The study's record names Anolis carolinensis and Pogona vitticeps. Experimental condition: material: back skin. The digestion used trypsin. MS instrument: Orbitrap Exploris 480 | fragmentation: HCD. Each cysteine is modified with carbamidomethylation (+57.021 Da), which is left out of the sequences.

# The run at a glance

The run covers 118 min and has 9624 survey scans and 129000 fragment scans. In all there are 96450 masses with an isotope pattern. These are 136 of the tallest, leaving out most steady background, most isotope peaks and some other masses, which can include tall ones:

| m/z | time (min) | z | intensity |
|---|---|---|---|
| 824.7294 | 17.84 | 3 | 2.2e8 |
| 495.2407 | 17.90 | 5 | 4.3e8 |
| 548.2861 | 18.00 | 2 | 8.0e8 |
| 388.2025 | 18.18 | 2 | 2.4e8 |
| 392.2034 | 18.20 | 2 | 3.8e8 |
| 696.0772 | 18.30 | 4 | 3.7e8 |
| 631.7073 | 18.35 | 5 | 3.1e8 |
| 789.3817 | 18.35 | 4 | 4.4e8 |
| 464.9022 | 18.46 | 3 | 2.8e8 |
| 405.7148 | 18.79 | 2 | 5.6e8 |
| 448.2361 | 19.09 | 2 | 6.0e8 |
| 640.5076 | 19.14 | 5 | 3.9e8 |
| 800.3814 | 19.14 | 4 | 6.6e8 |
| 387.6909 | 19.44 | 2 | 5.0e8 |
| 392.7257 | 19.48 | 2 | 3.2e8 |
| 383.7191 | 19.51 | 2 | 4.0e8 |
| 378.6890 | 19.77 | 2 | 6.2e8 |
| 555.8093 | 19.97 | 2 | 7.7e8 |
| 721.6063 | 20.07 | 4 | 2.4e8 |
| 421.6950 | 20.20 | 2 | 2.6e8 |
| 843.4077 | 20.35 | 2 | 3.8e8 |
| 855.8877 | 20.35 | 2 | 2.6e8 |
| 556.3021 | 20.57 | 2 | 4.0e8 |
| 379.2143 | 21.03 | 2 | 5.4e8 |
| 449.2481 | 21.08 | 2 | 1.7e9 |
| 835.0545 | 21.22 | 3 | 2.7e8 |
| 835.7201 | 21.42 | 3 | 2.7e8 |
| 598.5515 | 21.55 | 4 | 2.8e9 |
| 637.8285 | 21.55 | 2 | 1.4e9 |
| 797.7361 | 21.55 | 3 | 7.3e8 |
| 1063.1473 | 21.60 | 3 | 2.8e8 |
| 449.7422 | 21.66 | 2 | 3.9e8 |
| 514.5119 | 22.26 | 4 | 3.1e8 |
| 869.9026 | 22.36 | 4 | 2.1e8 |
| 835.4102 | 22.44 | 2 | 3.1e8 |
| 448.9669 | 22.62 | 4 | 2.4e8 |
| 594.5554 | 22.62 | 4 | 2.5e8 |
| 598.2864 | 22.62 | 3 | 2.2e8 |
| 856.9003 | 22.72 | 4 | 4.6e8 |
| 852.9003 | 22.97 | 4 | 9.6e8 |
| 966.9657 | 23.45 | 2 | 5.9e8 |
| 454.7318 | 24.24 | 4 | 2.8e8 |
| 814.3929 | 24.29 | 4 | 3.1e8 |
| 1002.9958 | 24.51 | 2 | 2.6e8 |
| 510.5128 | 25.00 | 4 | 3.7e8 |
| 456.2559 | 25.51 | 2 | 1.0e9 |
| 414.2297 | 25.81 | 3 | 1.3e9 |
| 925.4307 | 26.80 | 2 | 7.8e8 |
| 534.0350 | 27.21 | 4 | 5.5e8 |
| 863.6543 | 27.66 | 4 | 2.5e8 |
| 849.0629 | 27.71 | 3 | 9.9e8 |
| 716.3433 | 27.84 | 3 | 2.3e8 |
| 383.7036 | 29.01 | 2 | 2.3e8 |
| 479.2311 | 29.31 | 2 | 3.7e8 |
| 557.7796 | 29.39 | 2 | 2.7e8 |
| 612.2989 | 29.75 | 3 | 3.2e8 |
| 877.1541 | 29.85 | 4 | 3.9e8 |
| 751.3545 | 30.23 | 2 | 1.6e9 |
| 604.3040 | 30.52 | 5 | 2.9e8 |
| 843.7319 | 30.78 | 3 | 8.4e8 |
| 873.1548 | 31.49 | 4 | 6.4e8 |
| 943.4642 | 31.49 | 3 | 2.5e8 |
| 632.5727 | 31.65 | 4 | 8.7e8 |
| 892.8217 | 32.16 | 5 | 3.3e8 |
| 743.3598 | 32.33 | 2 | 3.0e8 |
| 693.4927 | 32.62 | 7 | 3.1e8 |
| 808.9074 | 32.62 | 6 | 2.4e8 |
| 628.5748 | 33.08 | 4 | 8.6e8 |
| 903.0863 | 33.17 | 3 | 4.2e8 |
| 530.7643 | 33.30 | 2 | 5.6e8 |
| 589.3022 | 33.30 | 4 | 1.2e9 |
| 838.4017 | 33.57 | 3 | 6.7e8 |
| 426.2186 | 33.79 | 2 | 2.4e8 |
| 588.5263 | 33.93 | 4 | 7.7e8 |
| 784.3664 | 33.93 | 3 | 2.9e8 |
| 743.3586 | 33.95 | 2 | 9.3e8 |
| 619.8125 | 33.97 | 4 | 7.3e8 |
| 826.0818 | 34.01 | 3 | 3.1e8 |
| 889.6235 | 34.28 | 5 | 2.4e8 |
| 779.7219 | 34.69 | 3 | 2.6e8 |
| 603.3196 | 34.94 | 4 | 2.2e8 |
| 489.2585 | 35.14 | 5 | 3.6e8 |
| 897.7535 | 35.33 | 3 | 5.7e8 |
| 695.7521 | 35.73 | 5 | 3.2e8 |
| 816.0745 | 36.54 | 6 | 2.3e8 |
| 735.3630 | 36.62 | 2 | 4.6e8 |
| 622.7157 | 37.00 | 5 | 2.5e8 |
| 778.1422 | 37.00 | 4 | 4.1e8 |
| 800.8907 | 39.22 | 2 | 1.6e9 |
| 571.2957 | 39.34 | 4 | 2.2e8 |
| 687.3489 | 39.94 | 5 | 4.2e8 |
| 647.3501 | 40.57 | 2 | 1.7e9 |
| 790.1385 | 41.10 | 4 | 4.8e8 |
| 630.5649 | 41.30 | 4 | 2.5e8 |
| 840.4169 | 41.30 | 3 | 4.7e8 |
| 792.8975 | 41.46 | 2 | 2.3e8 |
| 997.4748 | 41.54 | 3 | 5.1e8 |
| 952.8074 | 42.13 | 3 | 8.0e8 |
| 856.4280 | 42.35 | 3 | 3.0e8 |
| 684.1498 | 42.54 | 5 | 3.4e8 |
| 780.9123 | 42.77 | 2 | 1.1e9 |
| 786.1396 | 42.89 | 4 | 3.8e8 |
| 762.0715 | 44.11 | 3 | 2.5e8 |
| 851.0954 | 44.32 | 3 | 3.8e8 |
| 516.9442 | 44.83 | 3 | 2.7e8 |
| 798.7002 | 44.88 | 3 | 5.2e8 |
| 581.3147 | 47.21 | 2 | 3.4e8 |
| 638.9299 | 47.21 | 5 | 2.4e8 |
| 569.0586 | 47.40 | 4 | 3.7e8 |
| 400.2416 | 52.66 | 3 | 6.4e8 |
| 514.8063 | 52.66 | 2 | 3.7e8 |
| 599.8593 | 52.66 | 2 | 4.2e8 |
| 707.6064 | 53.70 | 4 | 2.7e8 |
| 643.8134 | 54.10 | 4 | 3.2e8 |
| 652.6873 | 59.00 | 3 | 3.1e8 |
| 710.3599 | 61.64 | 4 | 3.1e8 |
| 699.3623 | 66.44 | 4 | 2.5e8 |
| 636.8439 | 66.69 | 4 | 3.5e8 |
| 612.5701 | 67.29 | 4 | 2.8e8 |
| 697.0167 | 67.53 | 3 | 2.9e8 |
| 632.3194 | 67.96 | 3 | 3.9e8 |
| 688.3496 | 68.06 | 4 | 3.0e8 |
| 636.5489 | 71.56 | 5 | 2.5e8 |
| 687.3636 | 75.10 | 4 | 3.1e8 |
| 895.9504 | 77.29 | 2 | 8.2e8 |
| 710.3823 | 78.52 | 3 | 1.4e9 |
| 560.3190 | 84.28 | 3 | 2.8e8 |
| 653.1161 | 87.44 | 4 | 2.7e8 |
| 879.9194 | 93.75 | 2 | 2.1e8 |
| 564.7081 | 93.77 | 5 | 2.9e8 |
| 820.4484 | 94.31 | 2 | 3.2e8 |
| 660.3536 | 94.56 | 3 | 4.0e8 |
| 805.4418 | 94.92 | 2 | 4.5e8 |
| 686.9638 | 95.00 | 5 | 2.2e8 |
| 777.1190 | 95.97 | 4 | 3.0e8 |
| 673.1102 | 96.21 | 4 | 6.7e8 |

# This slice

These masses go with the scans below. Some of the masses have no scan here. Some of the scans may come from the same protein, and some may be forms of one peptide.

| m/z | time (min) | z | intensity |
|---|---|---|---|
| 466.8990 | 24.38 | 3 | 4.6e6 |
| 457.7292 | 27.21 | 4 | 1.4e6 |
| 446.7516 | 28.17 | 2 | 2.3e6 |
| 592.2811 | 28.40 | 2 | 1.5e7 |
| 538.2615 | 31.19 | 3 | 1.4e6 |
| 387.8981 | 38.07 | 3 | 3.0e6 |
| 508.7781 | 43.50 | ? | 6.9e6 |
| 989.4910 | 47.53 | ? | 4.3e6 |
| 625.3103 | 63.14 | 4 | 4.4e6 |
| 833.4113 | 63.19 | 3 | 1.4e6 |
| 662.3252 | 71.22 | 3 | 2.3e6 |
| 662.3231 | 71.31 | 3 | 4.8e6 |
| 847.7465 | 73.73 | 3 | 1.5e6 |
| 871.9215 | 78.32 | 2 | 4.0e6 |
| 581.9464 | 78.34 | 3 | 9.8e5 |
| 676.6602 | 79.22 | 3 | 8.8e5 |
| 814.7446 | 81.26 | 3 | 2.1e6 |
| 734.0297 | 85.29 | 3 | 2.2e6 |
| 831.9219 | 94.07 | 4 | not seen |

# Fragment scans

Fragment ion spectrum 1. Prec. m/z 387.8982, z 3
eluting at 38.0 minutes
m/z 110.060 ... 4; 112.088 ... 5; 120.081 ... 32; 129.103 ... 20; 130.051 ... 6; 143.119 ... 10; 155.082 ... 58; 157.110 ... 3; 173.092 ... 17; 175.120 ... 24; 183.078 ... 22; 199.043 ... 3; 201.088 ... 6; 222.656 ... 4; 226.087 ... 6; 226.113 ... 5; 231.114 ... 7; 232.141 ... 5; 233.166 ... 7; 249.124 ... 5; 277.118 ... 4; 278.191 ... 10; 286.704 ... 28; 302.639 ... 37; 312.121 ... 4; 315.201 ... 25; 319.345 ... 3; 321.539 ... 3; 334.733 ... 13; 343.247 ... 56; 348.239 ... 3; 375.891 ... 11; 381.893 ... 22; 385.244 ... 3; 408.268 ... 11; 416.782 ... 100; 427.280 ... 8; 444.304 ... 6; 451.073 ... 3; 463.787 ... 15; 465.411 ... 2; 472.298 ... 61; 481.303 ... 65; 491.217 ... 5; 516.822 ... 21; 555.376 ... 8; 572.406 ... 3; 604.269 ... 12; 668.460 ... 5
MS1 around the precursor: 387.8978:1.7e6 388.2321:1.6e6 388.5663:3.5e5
Candidates:
* EAEFLKLRR - confident, 99%
Protein: Myosin heavy chain 7B (myh7b, G1KH46, Anolis carolinensis)
Labelled peaks: 416.782 [y6²⁺], 481.303 [y7²⁺], 472.298 [y7-H2O²⁺], 343.247 [y5²⁺], 120.081 [Imm-F], 286.704 [y4²⁺], 175.120 [y1], 381.893 [parent-H2O³⁺], 183.078 [b2-H2O], 516.822 [y8²⁺], 173.092 [a2], 334.733 [y5-NH3²⁺], 408.268 [y6-NH3²⁺], 278.191 [y4-NH3²⁺], 427.280 [y3-NH3], 555.376 [y4-NH3], 444.304 [y3], 201.088 [b2], 668.460 [y5-NH3], 112.088 [Imm-R-NH3], 249.124 [internal EF-CO], 312.121 [b3-H2O], 222.656 [y3²⁺], 277.118 [internal EF], 572.406 [y4], 157.110 [y1-H2O]

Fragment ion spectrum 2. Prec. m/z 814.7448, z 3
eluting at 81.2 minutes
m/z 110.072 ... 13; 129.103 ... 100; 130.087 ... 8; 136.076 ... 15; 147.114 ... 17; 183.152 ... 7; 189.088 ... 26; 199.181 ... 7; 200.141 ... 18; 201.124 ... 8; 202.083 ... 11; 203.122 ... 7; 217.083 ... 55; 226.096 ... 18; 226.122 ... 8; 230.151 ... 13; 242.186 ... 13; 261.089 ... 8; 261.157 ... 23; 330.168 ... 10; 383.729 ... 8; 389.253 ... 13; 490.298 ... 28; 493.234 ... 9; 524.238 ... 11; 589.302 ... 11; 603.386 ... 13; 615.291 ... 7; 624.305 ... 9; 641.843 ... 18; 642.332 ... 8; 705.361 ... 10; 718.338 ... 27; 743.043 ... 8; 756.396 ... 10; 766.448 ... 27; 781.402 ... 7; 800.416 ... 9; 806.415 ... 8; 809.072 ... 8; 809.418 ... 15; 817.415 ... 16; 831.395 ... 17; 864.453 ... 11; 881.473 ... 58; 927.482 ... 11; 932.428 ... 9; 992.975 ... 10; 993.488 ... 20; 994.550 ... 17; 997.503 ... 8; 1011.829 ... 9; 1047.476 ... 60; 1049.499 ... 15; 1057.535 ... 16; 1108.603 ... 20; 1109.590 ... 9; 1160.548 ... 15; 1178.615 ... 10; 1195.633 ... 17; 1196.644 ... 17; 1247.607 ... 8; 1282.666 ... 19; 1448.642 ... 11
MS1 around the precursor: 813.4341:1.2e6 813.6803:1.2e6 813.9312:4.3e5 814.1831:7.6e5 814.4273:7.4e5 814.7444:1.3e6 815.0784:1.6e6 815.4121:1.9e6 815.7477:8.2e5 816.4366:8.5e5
Candidates:
* SELKMEVDDLSSNIDYLTKNK - confident, 99%
Protein: Myosin heavy chain 7B (myh7b, G1KH46, Anolis carolinensis)
Labelled peaks: 129.103 [y1-H2O], 1047.476 [b9], 881.473 [y7], 217.083 [b2], 490.298 [y4], 718.338 [b6], 766.448 [y6], 189.088 [a2], 261.157 [y2], 1108.603 [y9], 1282.666 [y11], 641.843 [y11²⁺], 1196.644 [y10 iso1], 147.114 [y1], 1195.633 [y10], 994.550 [y8], 817.415 [b7], 1160.548 [b10], 136.076 [Imm-Y], 389.253 [y3], 603.386 [y5], 242.186 [internal LK], 230.151 [internal TK], 589.302 [b5], 1448.642 [b13], 524.238 [b9²⁺], 202.083 [internal SN], 864.453 [y7-NH3], 992.975 [y17²⁺], 330.168 [b3], 1178.615 [y10-NH3], 624.305 [b11²⁺], 493.234 [internal DYLT], 932.428 [b8], 383.729 [y6²⁺], 809.072 [parent-NH3³⁺], 130.087 [y1-NH3], 261.089 [internal ME], 201.124 [internal LS], 615.291 [b11-H2O²⁺]

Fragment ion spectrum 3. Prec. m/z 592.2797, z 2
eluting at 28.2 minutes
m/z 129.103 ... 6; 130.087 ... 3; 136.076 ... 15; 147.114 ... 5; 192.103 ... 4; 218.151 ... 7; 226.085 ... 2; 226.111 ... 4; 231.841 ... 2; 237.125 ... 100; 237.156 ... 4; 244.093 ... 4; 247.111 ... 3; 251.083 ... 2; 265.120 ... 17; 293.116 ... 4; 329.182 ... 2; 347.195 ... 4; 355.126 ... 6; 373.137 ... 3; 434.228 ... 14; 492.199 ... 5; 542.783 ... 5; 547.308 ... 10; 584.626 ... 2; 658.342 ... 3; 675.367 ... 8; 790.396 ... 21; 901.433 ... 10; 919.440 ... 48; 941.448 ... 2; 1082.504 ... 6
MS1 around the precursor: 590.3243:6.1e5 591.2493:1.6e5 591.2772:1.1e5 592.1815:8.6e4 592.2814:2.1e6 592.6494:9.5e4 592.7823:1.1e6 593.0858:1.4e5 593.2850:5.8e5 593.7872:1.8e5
Candidates:
* TYEDQLSEAK - confident, 99%
Protein: Myosin heavy chain 7B (myh7b, G1KH46, Anolis carolinensis)
Labelled peaks: 237.125 [a2], 919.440 [y8], 790.396 [y7], 265.120 [b2], 136.076 [Imm-Y], 434.228 [y4], 901.433 [y8-H2O], 547.308 [y5], 675.367 [y6], 218.151 [y2], 129.103 [y1-H2O], 355.126 [internal EDQ-H2O], 1082.504 [y9], 147.114 [y1], 244.093 [internal DQ], 347.195 [y3], 293.116 [internal YE], 130.087 [y1-NH3], 658.342 [y6-NH3], 373.137 [internal EDQ], 247.111 [b2-H2O], 329.182 [y3-H2O]

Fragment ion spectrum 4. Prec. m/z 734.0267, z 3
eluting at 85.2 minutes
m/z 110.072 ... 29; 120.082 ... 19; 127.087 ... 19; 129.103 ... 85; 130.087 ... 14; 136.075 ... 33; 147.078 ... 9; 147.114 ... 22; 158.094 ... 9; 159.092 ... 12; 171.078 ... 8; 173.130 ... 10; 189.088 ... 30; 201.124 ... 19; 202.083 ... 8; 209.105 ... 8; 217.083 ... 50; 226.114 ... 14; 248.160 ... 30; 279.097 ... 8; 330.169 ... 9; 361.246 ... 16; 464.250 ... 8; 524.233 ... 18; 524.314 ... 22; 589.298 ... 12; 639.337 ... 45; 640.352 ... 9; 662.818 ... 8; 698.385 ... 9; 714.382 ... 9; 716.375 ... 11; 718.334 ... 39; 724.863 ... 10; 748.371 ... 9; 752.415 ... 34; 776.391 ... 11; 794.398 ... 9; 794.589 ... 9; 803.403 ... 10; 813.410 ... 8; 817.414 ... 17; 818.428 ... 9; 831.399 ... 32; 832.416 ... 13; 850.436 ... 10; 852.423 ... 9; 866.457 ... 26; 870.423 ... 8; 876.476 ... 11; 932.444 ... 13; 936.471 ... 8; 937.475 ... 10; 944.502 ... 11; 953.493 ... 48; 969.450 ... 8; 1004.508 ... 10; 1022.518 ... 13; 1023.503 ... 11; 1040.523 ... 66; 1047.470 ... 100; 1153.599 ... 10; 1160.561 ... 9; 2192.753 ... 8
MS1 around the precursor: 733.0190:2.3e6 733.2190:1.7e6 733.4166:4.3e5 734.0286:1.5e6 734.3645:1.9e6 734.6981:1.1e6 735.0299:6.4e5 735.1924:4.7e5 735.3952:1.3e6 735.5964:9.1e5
Compared with scan 2, this peptide measures about 242.15 Da lighter. The peaks in common include that scan's b5, b6, b7, b8, b9, b9²⁺, b10 and y1. Shifted by that mass: scan 2's y9 to 866.457 (y7 here), y10 to 953.493 (y8 here), y11 to 1040.523 (y9 here).
Candidates:
* SELKMEVDDLSSNIDYLTK - probable, 90%
Protein: Myosin heavy chain 7B (myh7b, G1KH46, Anolis carolinensis)
Labelled peaks: 1047.470 [b9], 129.103 [y1-H2O], 1040.523 [y9], 217.083 [b2], 953.493 [y8], 639.337 [y5], 718.334 [b6], 752.415 [y6], 136.075 [Imm-Y], 248.160 [y2], 189.088 [a2], 866.457 [y7], 147.114 [y1], 524.314 [y4], 201.124 [internal LS], 524.233 [b9²⁺], 817.414 [b7], 361.246 [y3], 130.087 [y1-NH3], 1022.518 [y9-H2O], 932.444 [b8], 589.298 [b5], 1023.503 [y9-NH3], 1153.599 [y10], 173.130 [internal LS-CO], 1160.561 [b10], 330.169 [b3], 936.471 [y8-NH3], 279.097 [internal DY], 202.083 [internal SN]

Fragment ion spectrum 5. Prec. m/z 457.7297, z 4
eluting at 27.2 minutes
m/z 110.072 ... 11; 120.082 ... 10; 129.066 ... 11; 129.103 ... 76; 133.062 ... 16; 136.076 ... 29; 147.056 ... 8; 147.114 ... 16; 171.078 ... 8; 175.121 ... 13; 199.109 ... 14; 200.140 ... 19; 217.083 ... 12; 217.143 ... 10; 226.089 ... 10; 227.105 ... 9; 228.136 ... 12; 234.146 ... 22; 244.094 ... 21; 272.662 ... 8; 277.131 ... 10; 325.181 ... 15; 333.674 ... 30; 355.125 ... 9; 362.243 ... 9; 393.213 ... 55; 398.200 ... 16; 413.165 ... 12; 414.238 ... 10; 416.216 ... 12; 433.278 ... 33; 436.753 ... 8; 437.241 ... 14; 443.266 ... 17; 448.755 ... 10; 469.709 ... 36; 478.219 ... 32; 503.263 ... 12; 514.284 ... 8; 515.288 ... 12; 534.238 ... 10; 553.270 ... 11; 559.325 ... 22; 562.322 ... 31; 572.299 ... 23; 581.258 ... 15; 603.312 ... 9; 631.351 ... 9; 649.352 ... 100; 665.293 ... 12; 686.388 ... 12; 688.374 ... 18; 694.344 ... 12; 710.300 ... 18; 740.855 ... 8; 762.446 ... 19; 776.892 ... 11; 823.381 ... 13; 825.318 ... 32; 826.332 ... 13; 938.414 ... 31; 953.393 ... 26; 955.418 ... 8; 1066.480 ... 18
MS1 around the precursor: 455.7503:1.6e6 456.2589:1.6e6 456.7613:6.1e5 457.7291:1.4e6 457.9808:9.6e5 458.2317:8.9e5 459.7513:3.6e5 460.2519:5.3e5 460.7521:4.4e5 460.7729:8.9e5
Candidates:
* LCRTYEDQLSEAKSK - confident, 99%
Protein: Myosin heavy chain 7B (myh7b, G1KH46, Anolis carolinensis)
Labelled peaks: 649.352 [y6], 129.103 [y1-H2O], 469.709 [b7²⁺], 433.278 [y4], 938.414 [b7], 562.322 [y5], 136.076 [Imm-Y], 234.146 [y2], 762.446 [y7], 1066.480 [b8], 147.114 [y1], 325.181 [y6²⁺], 581.258 [internal CRTY], 437.241 [y8-NH3²⁺], 823.381 [b6], 503.263 [y9²⁺], 416.216 [internal SEAK], 694.344 [b5], 217.143 [y4²⁺], 631.351 [y6-H2O], 362.243 [y3], 272.662 [y5-H2O²⁺], 436.753 [y8-H2O²⁺]

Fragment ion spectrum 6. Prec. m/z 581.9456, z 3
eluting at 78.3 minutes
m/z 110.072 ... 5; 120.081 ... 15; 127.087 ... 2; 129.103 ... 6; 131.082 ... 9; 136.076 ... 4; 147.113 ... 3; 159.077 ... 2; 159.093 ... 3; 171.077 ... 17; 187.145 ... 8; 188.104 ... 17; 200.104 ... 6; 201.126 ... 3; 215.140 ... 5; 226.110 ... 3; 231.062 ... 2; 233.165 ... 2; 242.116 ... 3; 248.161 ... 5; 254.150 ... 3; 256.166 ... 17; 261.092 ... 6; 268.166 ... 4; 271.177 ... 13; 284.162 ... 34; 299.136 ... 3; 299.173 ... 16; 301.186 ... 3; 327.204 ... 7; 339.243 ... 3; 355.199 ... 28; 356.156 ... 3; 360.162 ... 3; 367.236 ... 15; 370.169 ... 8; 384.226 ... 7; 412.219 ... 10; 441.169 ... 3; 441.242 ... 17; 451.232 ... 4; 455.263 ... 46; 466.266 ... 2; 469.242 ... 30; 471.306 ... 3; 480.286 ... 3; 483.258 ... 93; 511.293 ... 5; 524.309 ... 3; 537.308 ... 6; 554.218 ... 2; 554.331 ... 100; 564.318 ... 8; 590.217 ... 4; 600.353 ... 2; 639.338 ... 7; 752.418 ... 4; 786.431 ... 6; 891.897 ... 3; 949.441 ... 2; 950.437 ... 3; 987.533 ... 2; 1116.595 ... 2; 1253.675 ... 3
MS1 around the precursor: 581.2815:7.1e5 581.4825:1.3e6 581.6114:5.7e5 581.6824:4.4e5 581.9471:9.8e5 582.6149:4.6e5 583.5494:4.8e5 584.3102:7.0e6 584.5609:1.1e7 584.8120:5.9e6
Candidates:
* MEVDDLSSNIDYLTK selected as M+1 - probable, 85%
Protein: Myosin heavy chain 7B (myh7b, G1KH46, Anolis carolinensis)
Labelled peaks: 639.338 [y5], 129.103 [y1-H2O], 261.092 [b2], 248.161 [y2], 752.418 [y6], 136.076 [Imm-Y], 590.217 [b5], 147.113 [y1], 360.162 [b3], 524.309 [y4]

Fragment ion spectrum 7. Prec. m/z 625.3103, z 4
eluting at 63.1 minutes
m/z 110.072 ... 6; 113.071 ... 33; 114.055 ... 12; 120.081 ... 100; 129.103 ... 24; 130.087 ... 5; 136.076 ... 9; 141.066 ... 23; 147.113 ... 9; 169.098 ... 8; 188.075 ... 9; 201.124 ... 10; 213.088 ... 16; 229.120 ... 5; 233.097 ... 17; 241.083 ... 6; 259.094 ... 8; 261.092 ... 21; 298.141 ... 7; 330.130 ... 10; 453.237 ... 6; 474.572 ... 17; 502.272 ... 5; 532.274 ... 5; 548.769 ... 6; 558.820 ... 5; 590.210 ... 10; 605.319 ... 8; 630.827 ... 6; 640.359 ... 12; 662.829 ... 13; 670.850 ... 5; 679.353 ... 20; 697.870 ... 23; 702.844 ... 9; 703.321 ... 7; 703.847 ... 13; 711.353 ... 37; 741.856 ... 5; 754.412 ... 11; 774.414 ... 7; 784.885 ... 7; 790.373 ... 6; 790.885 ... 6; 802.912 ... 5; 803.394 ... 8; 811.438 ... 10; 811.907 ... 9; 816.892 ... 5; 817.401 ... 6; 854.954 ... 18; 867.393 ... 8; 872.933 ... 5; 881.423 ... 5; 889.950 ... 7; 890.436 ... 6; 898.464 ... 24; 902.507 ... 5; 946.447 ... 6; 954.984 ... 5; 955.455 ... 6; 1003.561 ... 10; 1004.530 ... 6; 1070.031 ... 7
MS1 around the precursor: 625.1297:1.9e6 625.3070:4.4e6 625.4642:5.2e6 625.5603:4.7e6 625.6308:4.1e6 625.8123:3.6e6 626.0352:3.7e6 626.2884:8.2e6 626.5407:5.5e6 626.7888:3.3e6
Candidates:
* MEVDDLSSNIDYLTKNKANAEK - confident, 99%
Protein: Myosin heavy chain 7B (myh7b, G1KH46, Anolis carolinensis)
Labelled peaks: 898.464 [y16²⁺], 129.103 [y1-H2O], 697.870 [y12²⁺], 261.092 [b2], 854.954 [y15²⁺], 233.097 [a2], 640.359 [y11²⁺], 754.412 [y13²⁺], 811.438 [y14²⁺], 1003.561 [y9], 330.130 [internal VDD], 590.210 [b5], 147.113 [y1], 136.076 [Imm-Y], 1070.031 [y19²⁺], 774.414 [y7], 889.950 [y16-NH3²⁺], 558.820 [y10²⁺], 130.087 [y1-NH3], 532.274 [y5], 802.912 [y14-NH3²⁺], 902.507 [y8], 502.272 [y9²⁺]

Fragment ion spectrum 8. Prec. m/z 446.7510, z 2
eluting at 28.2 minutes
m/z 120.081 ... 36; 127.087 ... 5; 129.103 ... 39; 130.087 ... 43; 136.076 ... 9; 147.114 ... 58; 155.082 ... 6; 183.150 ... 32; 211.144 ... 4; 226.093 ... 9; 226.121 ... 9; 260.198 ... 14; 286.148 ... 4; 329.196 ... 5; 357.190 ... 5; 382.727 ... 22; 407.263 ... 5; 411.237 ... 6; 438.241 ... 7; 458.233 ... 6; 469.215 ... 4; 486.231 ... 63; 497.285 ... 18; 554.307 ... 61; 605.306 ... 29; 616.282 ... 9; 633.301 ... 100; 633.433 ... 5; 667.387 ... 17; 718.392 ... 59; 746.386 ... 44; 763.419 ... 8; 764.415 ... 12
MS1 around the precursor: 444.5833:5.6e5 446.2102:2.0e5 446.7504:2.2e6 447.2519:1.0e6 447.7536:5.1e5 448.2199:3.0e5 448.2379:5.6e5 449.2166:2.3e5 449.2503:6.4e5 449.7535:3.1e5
Candidates:
* REAEFLK - likely, 80%
Protein: Myosin heavy chain 7B (myh7b, G1KH46, Anolis carolinensis), if the peptide is right
Labelled peaks: 633.301 [b5], 486.231 [b4], 718.392 [a6], 147.114 [y1], 746.386 [b6], 130.087 [y1-NH3], 129.103 [y1-H2O], 120.081 [Imm-F], 605.306 [a5], 260.198 [y2], 407.263 [y3], 357.190 [b3], 329.196 [a3], 286.148 [b2]

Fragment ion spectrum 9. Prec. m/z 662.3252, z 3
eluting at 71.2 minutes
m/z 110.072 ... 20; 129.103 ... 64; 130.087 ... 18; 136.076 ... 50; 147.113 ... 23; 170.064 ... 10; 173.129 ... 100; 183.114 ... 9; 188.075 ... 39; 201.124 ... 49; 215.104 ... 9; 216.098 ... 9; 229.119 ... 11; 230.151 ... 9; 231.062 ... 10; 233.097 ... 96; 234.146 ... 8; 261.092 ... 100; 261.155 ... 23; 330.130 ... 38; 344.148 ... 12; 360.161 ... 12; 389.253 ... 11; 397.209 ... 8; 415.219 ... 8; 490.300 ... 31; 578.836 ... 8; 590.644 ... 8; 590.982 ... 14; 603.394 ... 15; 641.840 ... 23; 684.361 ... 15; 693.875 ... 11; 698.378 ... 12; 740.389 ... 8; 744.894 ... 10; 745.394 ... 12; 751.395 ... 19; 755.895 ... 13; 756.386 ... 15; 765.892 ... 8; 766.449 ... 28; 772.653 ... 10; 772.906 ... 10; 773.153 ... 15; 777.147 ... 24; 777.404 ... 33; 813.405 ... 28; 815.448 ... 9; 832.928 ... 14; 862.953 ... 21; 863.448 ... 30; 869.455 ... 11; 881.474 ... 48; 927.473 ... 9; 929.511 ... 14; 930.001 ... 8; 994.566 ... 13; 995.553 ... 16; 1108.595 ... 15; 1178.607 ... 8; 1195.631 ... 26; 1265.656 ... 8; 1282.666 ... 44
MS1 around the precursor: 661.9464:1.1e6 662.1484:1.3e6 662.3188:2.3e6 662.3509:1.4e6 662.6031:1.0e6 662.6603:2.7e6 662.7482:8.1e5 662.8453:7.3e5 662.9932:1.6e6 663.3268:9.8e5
Relative to scan 2, this peptide measures about 457.26 Da lighter. Recurring here: that scan's y5, y6, y7, y8, y9, y10, y11 and y11²⁺. Shifted by that mass: scan 2's b7 to 360.161 (b3 here).
Candidates:
* MEVDDLSSNIDYLTKNK - confident, 99%
Protein: Myosin heavy chain 7B (myh7b, G1KH46, Anolis carolinensis)
Labelled peaks: 173.129 [internal LS-CO], 261.092 [b2], 233.097 [a2], 129.103 [y1-H2O], 136.076 [Imm-Y], 201.124 [internal LS], 881.474 [y7], 1282.666 [y11], 330.130 [internal VDD], 490.300 [y4], 863.448 [y15²⁺ iso1], 813.405 [y14²⁺], 766.449 [y6], 1195.631 [y10], 641.840 [y11²⁺], 147.113 [y1], 261.155 [y2], 862.953 [y15²⁺], 130.087 [y1-NH3], 603.394 [y5], 1108.595 [y9], 994.566 [y8], 755.895 [y13²⁺], 698.378 [y12²⁺], 344.148 [internal EVD], 360.161 [b3], 229.119 [internal EV], 389.253 [y3], 231.062 [internal DD], 927.473 [y16²⁺], 183.114 [internal LS-H2O], 230.151 [internal TK], 215.104 [internal VD], 1178.607 [y10-NH3], 1265.656 [y11-NH3]

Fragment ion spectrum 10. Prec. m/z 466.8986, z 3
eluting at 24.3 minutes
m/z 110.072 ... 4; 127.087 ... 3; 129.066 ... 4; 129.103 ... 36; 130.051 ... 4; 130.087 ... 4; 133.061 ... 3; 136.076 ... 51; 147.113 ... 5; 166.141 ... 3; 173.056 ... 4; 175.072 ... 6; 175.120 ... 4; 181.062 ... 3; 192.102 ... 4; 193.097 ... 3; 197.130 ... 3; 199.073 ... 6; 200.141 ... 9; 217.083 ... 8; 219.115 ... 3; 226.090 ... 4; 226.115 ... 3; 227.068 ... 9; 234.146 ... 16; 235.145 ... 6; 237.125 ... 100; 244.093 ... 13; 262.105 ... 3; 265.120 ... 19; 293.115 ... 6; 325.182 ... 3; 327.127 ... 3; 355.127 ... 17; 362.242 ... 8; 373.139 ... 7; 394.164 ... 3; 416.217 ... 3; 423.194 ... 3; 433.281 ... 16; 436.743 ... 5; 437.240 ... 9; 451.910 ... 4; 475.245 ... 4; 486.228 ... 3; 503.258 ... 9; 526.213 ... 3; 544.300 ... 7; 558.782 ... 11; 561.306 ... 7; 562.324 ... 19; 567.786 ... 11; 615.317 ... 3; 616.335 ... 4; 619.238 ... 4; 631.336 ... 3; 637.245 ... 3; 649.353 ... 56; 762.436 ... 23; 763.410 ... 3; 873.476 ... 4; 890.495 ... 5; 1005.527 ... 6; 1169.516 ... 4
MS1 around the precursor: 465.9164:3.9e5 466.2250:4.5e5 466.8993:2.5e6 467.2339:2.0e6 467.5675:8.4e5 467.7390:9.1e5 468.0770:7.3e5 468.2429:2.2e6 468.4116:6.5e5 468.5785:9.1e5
Against scan 3, the neutral mass is about 215.13 Da heavier. The peaks in common include scan 3's b2 and y1. Moved by the same mass: that scan's y2 to 433.281 (y4 here), y3 to 562.324 (y5 here), y4 to 649.353 (y6 here), y5 to 762.436 (y7 here), y6 to 890.495 (y8 here).
Candidates:
* TYEDQLSEAKSK - confident, 99%
Protein: Myosin heavy chain 7B (myh7b, G1KH46, Anolis carolinensis)
Labelled peaks: 237.125 [a2], 649.353 [y6], 136.076 [Imm-Y], 129.103 [y1-H2O], 762.436 [y7], 265.120 [b2], 562.324 [y5], 355.127 [internal EDQ-H2O], 433.281 [y4], 234.146 [y2], 244.093 [internal DQ], 558.782 [y10-H2O²⁺], 567.786 [y10²⁺], 200.141 [internal AK], 437.240 [y8-NH3²⁺], 503.258 [y9²⁺], 217.083 [internal SE], 362.242 [y3], 373.139 [internal EDQ], 199.073 [internal SE-H2O], 293.115 [internal YE], 1005.527 [y9], 436.743 [y8-H2O²⁺], 147.113 [y1], 890.495 [y8], 873.476 [y8-NH3], 130.087 [y1-NH3], 619.238 [b5-H2O], 394.164 [b3], 325.182 [y6²⁺], 637.245 [b5], 631.336 [y6-H2O], 416.217 [internal SEAK]

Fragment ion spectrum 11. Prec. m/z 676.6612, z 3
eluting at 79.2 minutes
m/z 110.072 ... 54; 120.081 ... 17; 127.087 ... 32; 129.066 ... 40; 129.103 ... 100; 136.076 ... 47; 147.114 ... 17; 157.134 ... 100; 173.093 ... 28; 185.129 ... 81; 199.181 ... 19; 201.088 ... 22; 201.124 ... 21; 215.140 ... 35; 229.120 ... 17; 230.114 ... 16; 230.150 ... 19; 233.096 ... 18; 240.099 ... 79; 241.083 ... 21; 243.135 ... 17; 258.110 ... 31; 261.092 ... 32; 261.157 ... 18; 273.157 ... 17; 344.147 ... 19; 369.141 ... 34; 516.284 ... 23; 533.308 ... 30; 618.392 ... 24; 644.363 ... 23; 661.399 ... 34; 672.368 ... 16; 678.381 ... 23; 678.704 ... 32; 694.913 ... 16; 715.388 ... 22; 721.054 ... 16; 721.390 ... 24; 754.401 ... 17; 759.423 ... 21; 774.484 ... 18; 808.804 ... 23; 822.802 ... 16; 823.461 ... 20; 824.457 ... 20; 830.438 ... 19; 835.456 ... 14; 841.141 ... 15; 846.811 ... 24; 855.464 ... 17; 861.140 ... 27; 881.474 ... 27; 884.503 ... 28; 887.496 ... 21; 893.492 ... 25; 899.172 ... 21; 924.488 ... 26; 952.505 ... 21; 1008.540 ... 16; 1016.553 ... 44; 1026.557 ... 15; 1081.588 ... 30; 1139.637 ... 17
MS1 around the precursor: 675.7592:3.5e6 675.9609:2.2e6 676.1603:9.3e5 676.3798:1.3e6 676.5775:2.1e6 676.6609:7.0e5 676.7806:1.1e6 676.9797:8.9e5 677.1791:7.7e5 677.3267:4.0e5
Candidates:
* MEVDDLSSNIDYLTK(+43.01)NK - possible, 40%
Protein: Myosin heavy chain 7B (myh7b, G1KH46, Anolis carolinensis), if the peptide is right
Labelled peaks: 129.103 [y1-H2O], 136.076 [Imm-Y], 261.092 [b2], 533.308 [y4], 924.488 [y7], 516.284 [y4-NH3], 233.096 [a2], 261.157 [y2], 147.114 [y1]

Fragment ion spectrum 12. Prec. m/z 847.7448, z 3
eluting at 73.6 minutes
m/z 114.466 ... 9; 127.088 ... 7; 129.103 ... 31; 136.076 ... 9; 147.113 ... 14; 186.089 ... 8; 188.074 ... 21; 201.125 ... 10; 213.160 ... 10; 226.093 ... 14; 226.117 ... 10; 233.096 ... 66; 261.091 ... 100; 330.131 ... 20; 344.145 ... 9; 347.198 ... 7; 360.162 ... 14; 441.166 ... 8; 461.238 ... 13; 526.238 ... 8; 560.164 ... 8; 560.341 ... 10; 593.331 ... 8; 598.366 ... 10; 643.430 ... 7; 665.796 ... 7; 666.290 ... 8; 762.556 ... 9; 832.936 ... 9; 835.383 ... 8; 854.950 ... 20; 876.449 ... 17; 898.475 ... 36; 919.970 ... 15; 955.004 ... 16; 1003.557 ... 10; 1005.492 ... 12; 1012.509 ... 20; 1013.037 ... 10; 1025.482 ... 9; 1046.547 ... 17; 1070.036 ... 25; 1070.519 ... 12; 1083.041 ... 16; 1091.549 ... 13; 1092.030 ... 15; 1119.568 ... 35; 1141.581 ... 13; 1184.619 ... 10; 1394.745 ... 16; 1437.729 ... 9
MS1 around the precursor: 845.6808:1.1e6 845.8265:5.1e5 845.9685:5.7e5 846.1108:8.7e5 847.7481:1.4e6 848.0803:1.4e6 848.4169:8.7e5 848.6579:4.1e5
Candidates:
* MEVDDLSSNIDYLTKNK(+43.01)ANAEK - possible, 40%
* MEVDDLSSNIDYLTK(+43.01)NKANAEK - unlikely, 35%
The site of the modification is ambiguous.
Protein: Myosin heavy chain 7B (myh7b, G1KH46, Anolis carolinensis), if the peptide is right
Labelled peaks (best match): 261.091 [b2], 233.096 [a2], 129.103 [y1-H2O], 330.131 [internal VDD], 1046.547 [y9], 876.449 [y15²⁺], 1083.041 [y19-NH3²⁺], 919.970 [y16²⁺], 147.113 [y1], 360.162 [b3], 1091.549 [y19²⁺], 461.238 [y4], 1005.492 [b17²⁺], 201.125 [internal LS], 832.936 [y14²⁺], 1437.729 [y12], 344.145 [internal EVD], 136.076 [Imm-Y], 186.089 [internal AN], 347.198 [y3]

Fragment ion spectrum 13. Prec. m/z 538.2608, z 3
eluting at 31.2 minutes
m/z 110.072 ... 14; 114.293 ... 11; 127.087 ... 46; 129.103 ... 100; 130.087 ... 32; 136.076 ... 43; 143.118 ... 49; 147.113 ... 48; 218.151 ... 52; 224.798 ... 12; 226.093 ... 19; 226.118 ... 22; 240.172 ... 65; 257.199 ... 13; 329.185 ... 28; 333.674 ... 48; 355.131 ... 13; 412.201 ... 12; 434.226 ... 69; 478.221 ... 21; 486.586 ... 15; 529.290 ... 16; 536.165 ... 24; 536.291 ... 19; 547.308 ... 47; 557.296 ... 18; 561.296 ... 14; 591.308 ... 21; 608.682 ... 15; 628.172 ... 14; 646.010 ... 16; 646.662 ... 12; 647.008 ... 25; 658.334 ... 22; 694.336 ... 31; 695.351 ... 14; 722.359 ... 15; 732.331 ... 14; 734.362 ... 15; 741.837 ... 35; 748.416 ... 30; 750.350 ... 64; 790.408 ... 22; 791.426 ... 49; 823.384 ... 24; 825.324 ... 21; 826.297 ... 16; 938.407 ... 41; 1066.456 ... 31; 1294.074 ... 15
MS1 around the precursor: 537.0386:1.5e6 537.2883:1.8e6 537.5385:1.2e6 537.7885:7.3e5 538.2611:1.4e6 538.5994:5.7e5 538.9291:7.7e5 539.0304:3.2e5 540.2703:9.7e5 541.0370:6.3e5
Relative to scan 5, the neutral mass is about 215.13 Da lighter. Shared peaks include that scan's b5, b6, b7, b8 and y1. Shifted by that mass: that scan's y4 to 218.151 (y2 here), y6 to 434.226 (y4 here), y7 to 547.308 (y5 here).
Candidates:
* LCRTYEDQLSEAK - confident, 99%
Protein: Myosin heavy chain 7B (myh7b, G1KH46, Anolis carolinensis)
Labelled peaks: 129.103 [y1-H2O], 434.226 [y4], 750.350 [y12²⁺], 218.151 [y2], 147.113 [y1], 547.308 [y5], 136.076 [Imm-Y], 938.407 [b7], 741.837 [y12-NH3²⁺], 130.087 [y1-NH3], 694.336 [b5], 1066.456 [b8], 329.185 [y3-H2O], 823.384 [b6], 658.334 [y6-NH3], 790.408 [y7], 529.290 [y5-H2O]

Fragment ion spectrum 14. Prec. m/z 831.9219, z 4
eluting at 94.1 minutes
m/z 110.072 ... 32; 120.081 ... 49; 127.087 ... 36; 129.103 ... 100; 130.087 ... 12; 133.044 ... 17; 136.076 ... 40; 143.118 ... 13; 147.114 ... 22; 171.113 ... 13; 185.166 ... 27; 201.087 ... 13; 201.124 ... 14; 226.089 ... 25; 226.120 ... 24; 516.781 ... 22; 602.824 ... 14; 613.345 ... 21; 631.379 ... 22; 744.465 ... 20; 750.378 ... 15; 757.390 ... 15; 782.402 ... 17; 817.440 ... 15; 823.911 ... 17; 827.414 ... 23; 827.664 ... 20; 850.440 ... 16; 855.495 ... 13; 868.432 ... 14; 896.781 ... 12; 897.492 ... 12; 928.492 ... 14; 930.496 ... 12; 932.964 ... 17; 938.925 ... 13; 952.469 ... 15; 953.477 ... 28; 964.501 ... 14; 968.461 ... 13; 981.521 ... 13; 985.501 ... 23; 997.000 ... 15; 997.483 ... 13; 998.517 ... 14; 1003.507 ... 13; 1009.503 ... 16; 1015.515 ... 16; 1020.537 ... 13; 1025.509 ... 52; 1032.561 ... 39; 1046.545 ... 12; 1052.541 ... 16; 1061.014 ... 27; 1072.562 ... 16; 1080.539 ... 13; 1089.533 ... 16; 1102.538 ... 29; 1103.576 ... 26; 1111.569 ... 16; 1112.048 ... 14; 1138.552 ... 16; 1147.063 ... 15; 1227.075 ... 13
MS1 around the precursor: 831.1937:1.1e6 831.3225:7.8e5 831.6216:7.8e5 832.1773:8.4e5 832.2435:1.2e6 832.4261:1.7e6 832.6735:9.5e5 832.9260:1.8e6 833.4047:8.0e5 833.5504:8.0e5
Candidates:
* AEVAHELEELSERLEEAGGATACQIELNKK - confident, 99%
Protein: Myosin heavy chain 7B (myh7b, G1KH46, Anolis carolinensis)
Labelled peaks: 129.103 [y1-H2O], 1025.509 [b19²⁺], 1032.561 [y8], 110.072 [Imm-H], 1102.538 [y20²⁺], 1061.014 [b20²⁺], 1103.576 [y9], 985.501 [y26³⁺], 827.414 [parent-H2O⁴⁺], 147.114 [y1], 516.781 [y8²⁺], 631.379 [y5], 744.465 [y6], 827.664 [parent-NH3⁴⁺], 932.964 [b16²⁺], 133.044 [Imm-C(cam)], 1138.552 [b22-NH3²⁺], 1015.515 [y8-NH3], 997.000 [b18²⁺], 1147.063 [b22²⁺], 750.378 [b7], 868.432 [b15²⁺], 201.124 [internal LS], 602.824 [y10²⁺], 143.118 [internal VA-CO], 201.087 [b2], 968.461 [b17²⁺], 1227.075 [b23²⁺], 171.113 [internal VA], 855.495 [y7-NH3], 130.087 [y1-NH3], 896.781 [y24³⁺]

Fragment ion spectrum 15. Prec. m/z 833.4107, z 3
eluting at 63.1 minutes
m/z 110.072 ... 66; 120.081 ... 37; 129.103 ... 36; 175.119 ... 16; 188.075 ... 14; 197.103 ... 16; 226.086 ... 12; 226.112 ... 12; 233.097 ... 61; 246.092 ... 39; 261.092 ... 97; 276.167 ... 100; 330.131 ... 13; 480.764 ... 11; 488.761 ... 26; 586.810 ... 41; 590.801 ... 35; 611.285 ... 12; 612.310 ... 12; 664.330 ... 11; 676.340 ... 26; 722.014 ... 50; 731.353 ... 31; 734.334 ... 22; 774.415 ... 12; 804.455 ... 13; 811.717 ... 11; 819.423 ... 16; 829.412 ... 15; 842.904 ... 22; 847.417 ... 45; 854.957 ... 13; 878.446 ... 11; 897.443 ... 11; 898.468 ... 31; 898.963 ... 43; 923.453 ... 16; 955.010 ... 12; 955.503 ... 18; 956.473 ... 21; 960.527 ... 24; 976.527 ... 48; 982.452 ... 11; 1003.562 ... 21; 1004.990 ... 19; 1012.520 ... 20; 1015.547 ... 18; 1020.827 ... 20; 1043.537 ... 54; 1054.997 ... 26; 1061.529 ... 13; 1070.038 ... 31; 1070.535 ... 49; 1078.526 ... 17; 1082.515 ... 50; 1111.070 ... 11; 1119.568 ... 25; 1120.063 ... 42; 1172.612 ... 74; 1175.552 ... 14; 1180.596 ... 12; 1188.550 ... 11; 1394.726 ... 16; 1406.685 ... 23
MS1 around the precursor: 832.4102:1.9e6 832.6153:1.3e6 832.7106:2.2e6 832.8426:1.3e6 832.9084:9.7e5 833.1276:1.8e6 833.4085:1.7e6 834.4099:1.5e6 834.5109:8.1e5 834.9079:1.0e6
The same neutral mass as scan 7, in a different charge state and at about the same time. Shared peaks include that scan's b2, y7, y9, y15²⁺, y16²⁺ and y19²⁺.
Candidates:
* MEVDDLSSNIDYLTKNKANAEK - probable, 90%
Protein: Myosin heavy chain 7B (myh7b, G1KH46, Anolis carolinensis)
Labelled peaks: 261.092 [b2], 233.097 [a2], 1070.535 [y19²⁺ iso1], 898.963 [y16²⁺ iso1], 1120.063 [y20²⁺ iso1], 129.103 [y1-H2O], 898.468 [y16²⁺], 1070.038 [y19²⁺], 1119.568 [y20²⁺], 1003.562 [y9], 1012.520 [y18²⁺], 1394.726 [y12], 330.131 [internal VDD], 854.957 [y15²⁺], 1061.529 [y19-NH3²⁺], 955.010 [y17²⁺], 774.415 [y7], 1111.070 [y20-NH3²⁺]

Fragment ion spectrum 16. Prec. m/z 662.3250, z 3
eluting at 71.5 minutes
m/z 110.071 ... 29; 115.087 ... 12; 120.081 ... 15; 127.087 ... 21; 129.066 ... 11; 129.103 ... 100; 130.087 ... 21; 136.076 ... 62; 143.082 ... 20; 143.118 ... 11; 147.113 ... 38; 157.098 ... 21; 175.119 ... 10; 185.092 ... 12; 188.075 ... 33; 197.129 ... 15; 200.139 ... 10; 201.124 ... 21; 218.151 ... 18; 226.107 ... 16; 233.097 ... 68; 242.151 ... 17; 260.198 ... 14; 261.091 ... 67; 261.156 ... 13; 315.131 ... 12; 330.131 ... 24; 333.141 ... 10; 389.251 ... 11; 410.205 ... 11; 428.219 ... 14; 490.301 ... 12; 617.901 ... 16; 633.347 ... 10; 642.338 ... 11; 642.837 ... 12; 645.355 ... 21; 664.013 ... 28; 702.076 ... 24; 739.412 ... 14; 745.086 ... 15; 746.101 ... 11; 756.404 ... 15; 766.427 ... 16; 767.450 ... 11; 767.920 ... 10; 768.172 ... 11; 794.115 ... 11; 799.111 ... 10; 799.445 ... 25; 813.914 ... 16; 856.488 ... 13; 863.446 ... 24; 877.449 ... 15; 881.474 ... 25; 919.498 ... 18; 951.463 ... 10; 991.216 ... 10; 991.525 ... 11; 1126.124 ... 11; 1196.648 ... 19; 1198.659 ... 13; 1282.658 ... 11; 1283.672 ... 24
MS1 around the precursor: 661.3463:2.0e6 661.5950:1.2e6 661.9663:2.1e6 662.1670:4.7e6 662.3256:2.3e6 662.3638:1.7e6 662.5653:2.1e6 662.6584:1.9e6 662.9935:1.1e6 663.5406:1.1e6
Same precursor as scan 9 and at about the same time. Shared peaks include that scan's b2, y1, y2, y3, y4, y7 and y11.
Candidates:
* MEVDDLSSNIDYLTKNK - probable, 90%
Protein: Myosin heavy chain 7B (myh7b, G1KH46, Anolis carolinensis)
Labelled peaks: 129.103 [y1-H2O], 233.097 [a2], 261.091 [b2], 136.076 [Imm-Y], 147.113 [y1], 881.474 [y7], 330.131 [internal VDD], 130.087 [y1-NH3], 261.156 [y2], 490.301 [y4], 1282.658 [y11], 389.251 [y3]

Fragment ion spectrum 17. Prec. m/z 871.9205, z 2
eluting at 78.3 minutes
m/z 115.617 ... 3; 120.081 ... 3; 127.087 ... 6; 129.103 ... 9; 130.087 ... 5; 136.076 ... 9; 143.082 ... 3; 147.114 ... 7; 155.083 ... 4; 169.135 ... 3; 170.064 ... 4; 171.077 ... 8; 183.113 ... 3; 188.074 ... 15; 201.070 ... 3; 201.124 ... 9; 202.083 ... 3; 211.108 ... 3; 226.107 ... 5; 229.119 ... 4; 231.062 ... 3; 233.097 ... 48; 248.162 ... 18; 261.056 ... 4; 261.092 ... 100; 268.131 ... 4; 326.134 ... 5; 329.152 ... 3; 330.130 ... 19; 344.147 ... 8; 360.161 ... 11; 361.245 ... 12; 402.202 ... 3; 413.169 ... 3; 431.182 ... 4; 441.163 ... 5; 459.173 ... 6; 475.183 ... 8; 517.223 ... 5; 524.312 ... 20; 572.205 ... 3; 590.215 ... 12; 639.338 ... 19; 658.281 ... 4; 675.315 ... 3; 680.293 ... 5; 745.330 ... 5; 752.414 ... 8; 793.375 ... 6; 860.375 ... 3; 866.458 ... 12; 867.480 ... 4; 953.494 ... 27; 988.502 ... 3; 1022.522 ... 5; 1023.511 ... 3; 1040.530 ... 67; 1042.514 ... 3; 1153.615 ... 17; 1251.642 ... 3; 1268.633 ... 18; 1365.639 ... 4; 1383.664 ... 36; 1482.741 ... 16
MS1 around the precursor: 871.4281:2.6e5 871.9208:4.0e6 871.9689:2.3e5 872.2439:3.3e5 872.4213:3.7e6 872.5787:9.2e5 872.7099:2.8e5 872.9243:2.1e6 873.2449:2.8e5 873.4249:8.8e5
Relative to scan 16, the neutral mass is about 242.13 Da lighter. Shared peaks include scan 16's b2 and y1. Shifted by that mass: scan 16's y7 to 639.338 (y5 here), y11 to 1040.530 (y9 here).
Candidates:
* MEVDDLSSNIDYLTK - confident, 99%
Protein: Myosin heavy chain 7B (myh7b, G1KH46, Anolis carolinensis)
Labelled peaks: 261.092 [b2], 1040.530 [y9], 233.097 [a2], 1383.664 [y12], 953.494 [y8], 524.312 [y4], 639.338 [y5], 330.130 [internal VDD], 1268.633 [y11], 248.162 [y2], 1153.615 [y10], 1482.741 [y13], 866.458 [y7], 590.215 [b5], 361.245 [y3], 360.161 [b3], 129.103 [y1-H2O], 136.076 [Imm-Y], 201.124 [internal LS], 475.183 [b4], 344.147 [internal EVD], 752.414 [y6], 147.114 [y1], 459.173 [internal EVDD], 326.134 [internal EVD-H2O], 1022.522 [y9-H2O], 130.087 [y1-NH3], 229.119 [internal EV], 1365.639 [y12-H2O], 431.182 [internal DDLS], 231.062 [internal DD], 211.108 [internal EV-H2O], 572.205 [b5-H2O], 202.083 [internal SN], 1023.511 [y9-NH3], 402.202 [internal LSSN], 183.113 [internal LS-H2O]

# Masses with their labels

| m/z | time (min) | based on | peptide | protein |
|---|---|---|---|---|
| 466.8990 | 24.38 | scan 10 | TYEDQLSEAKSK | myh7b |
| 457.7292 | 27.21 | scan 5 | LCRTYEDQLSEAKSK | myh7b |
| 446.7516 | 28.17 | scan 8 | REAEFLK (uncertain) | myh7b, if the peptide is right |
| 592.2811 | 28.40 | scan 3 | TYEDQLSEAK | myh7b |
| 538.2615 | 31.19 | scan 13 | LCRTYEDQLSEAK | myh7b |
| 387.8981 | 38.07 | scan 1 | EAEFLKLRR | myh7b |
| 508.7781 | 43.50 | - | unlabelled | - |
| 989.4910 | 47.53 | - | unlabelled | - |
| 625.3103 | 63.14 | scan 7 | MEVDDLSSNIDYLTKNKANAEK | myh7b |
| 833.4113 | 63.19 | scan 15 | MEVDDLSSNIDYLTKNKANAEK | myh7b |
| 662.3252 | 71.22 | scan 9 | MEVDDLSSNIDYLTKNK | myh7b |
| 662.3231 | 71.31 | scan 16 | MEVDDLSSNIDYLTKNK | myh7b |
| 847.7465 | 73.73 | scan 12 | MEVDDLSSNIDYLTKNK(+43.01)ANAEK (only a guess) | myh7b, if the peptide is right |
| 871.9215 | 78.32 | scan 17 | MEVDDLSSNIDYLTK | myh7b |
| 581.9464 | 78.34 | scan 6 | MEVDDLSSNIDYLTK selected as M+1 | myh7b |
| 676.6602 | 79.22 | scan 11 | MEVDDLSSNIDYLTK(+43.01)NK (only a guess) | myh7b, if the peptide is right |
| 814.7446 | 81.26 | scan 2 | SELKMEVDDLSSNIDYLTKNK | myh7b |
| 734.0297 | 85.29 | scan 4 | SELKMEVDDLSSNIDYLTK | myh7b |
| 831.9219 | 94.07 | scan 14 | AEVAHELEELSERLEEAGGATACQIELNKK | myh7b |

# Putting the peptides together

- Scans 1, 2, 3, 4, 5, 6, 7, 9, 10, 13, 14, 15, 16 and 17: 11 peptides of Myosin heavy chain 7B (myh7b, G1KH46, Anolis carolinensis). These scans cover residues 1147-1176, 1178-1186 and 1232-1272 of its 1993 residues. Scans 8, 11 and 12 may belong here too.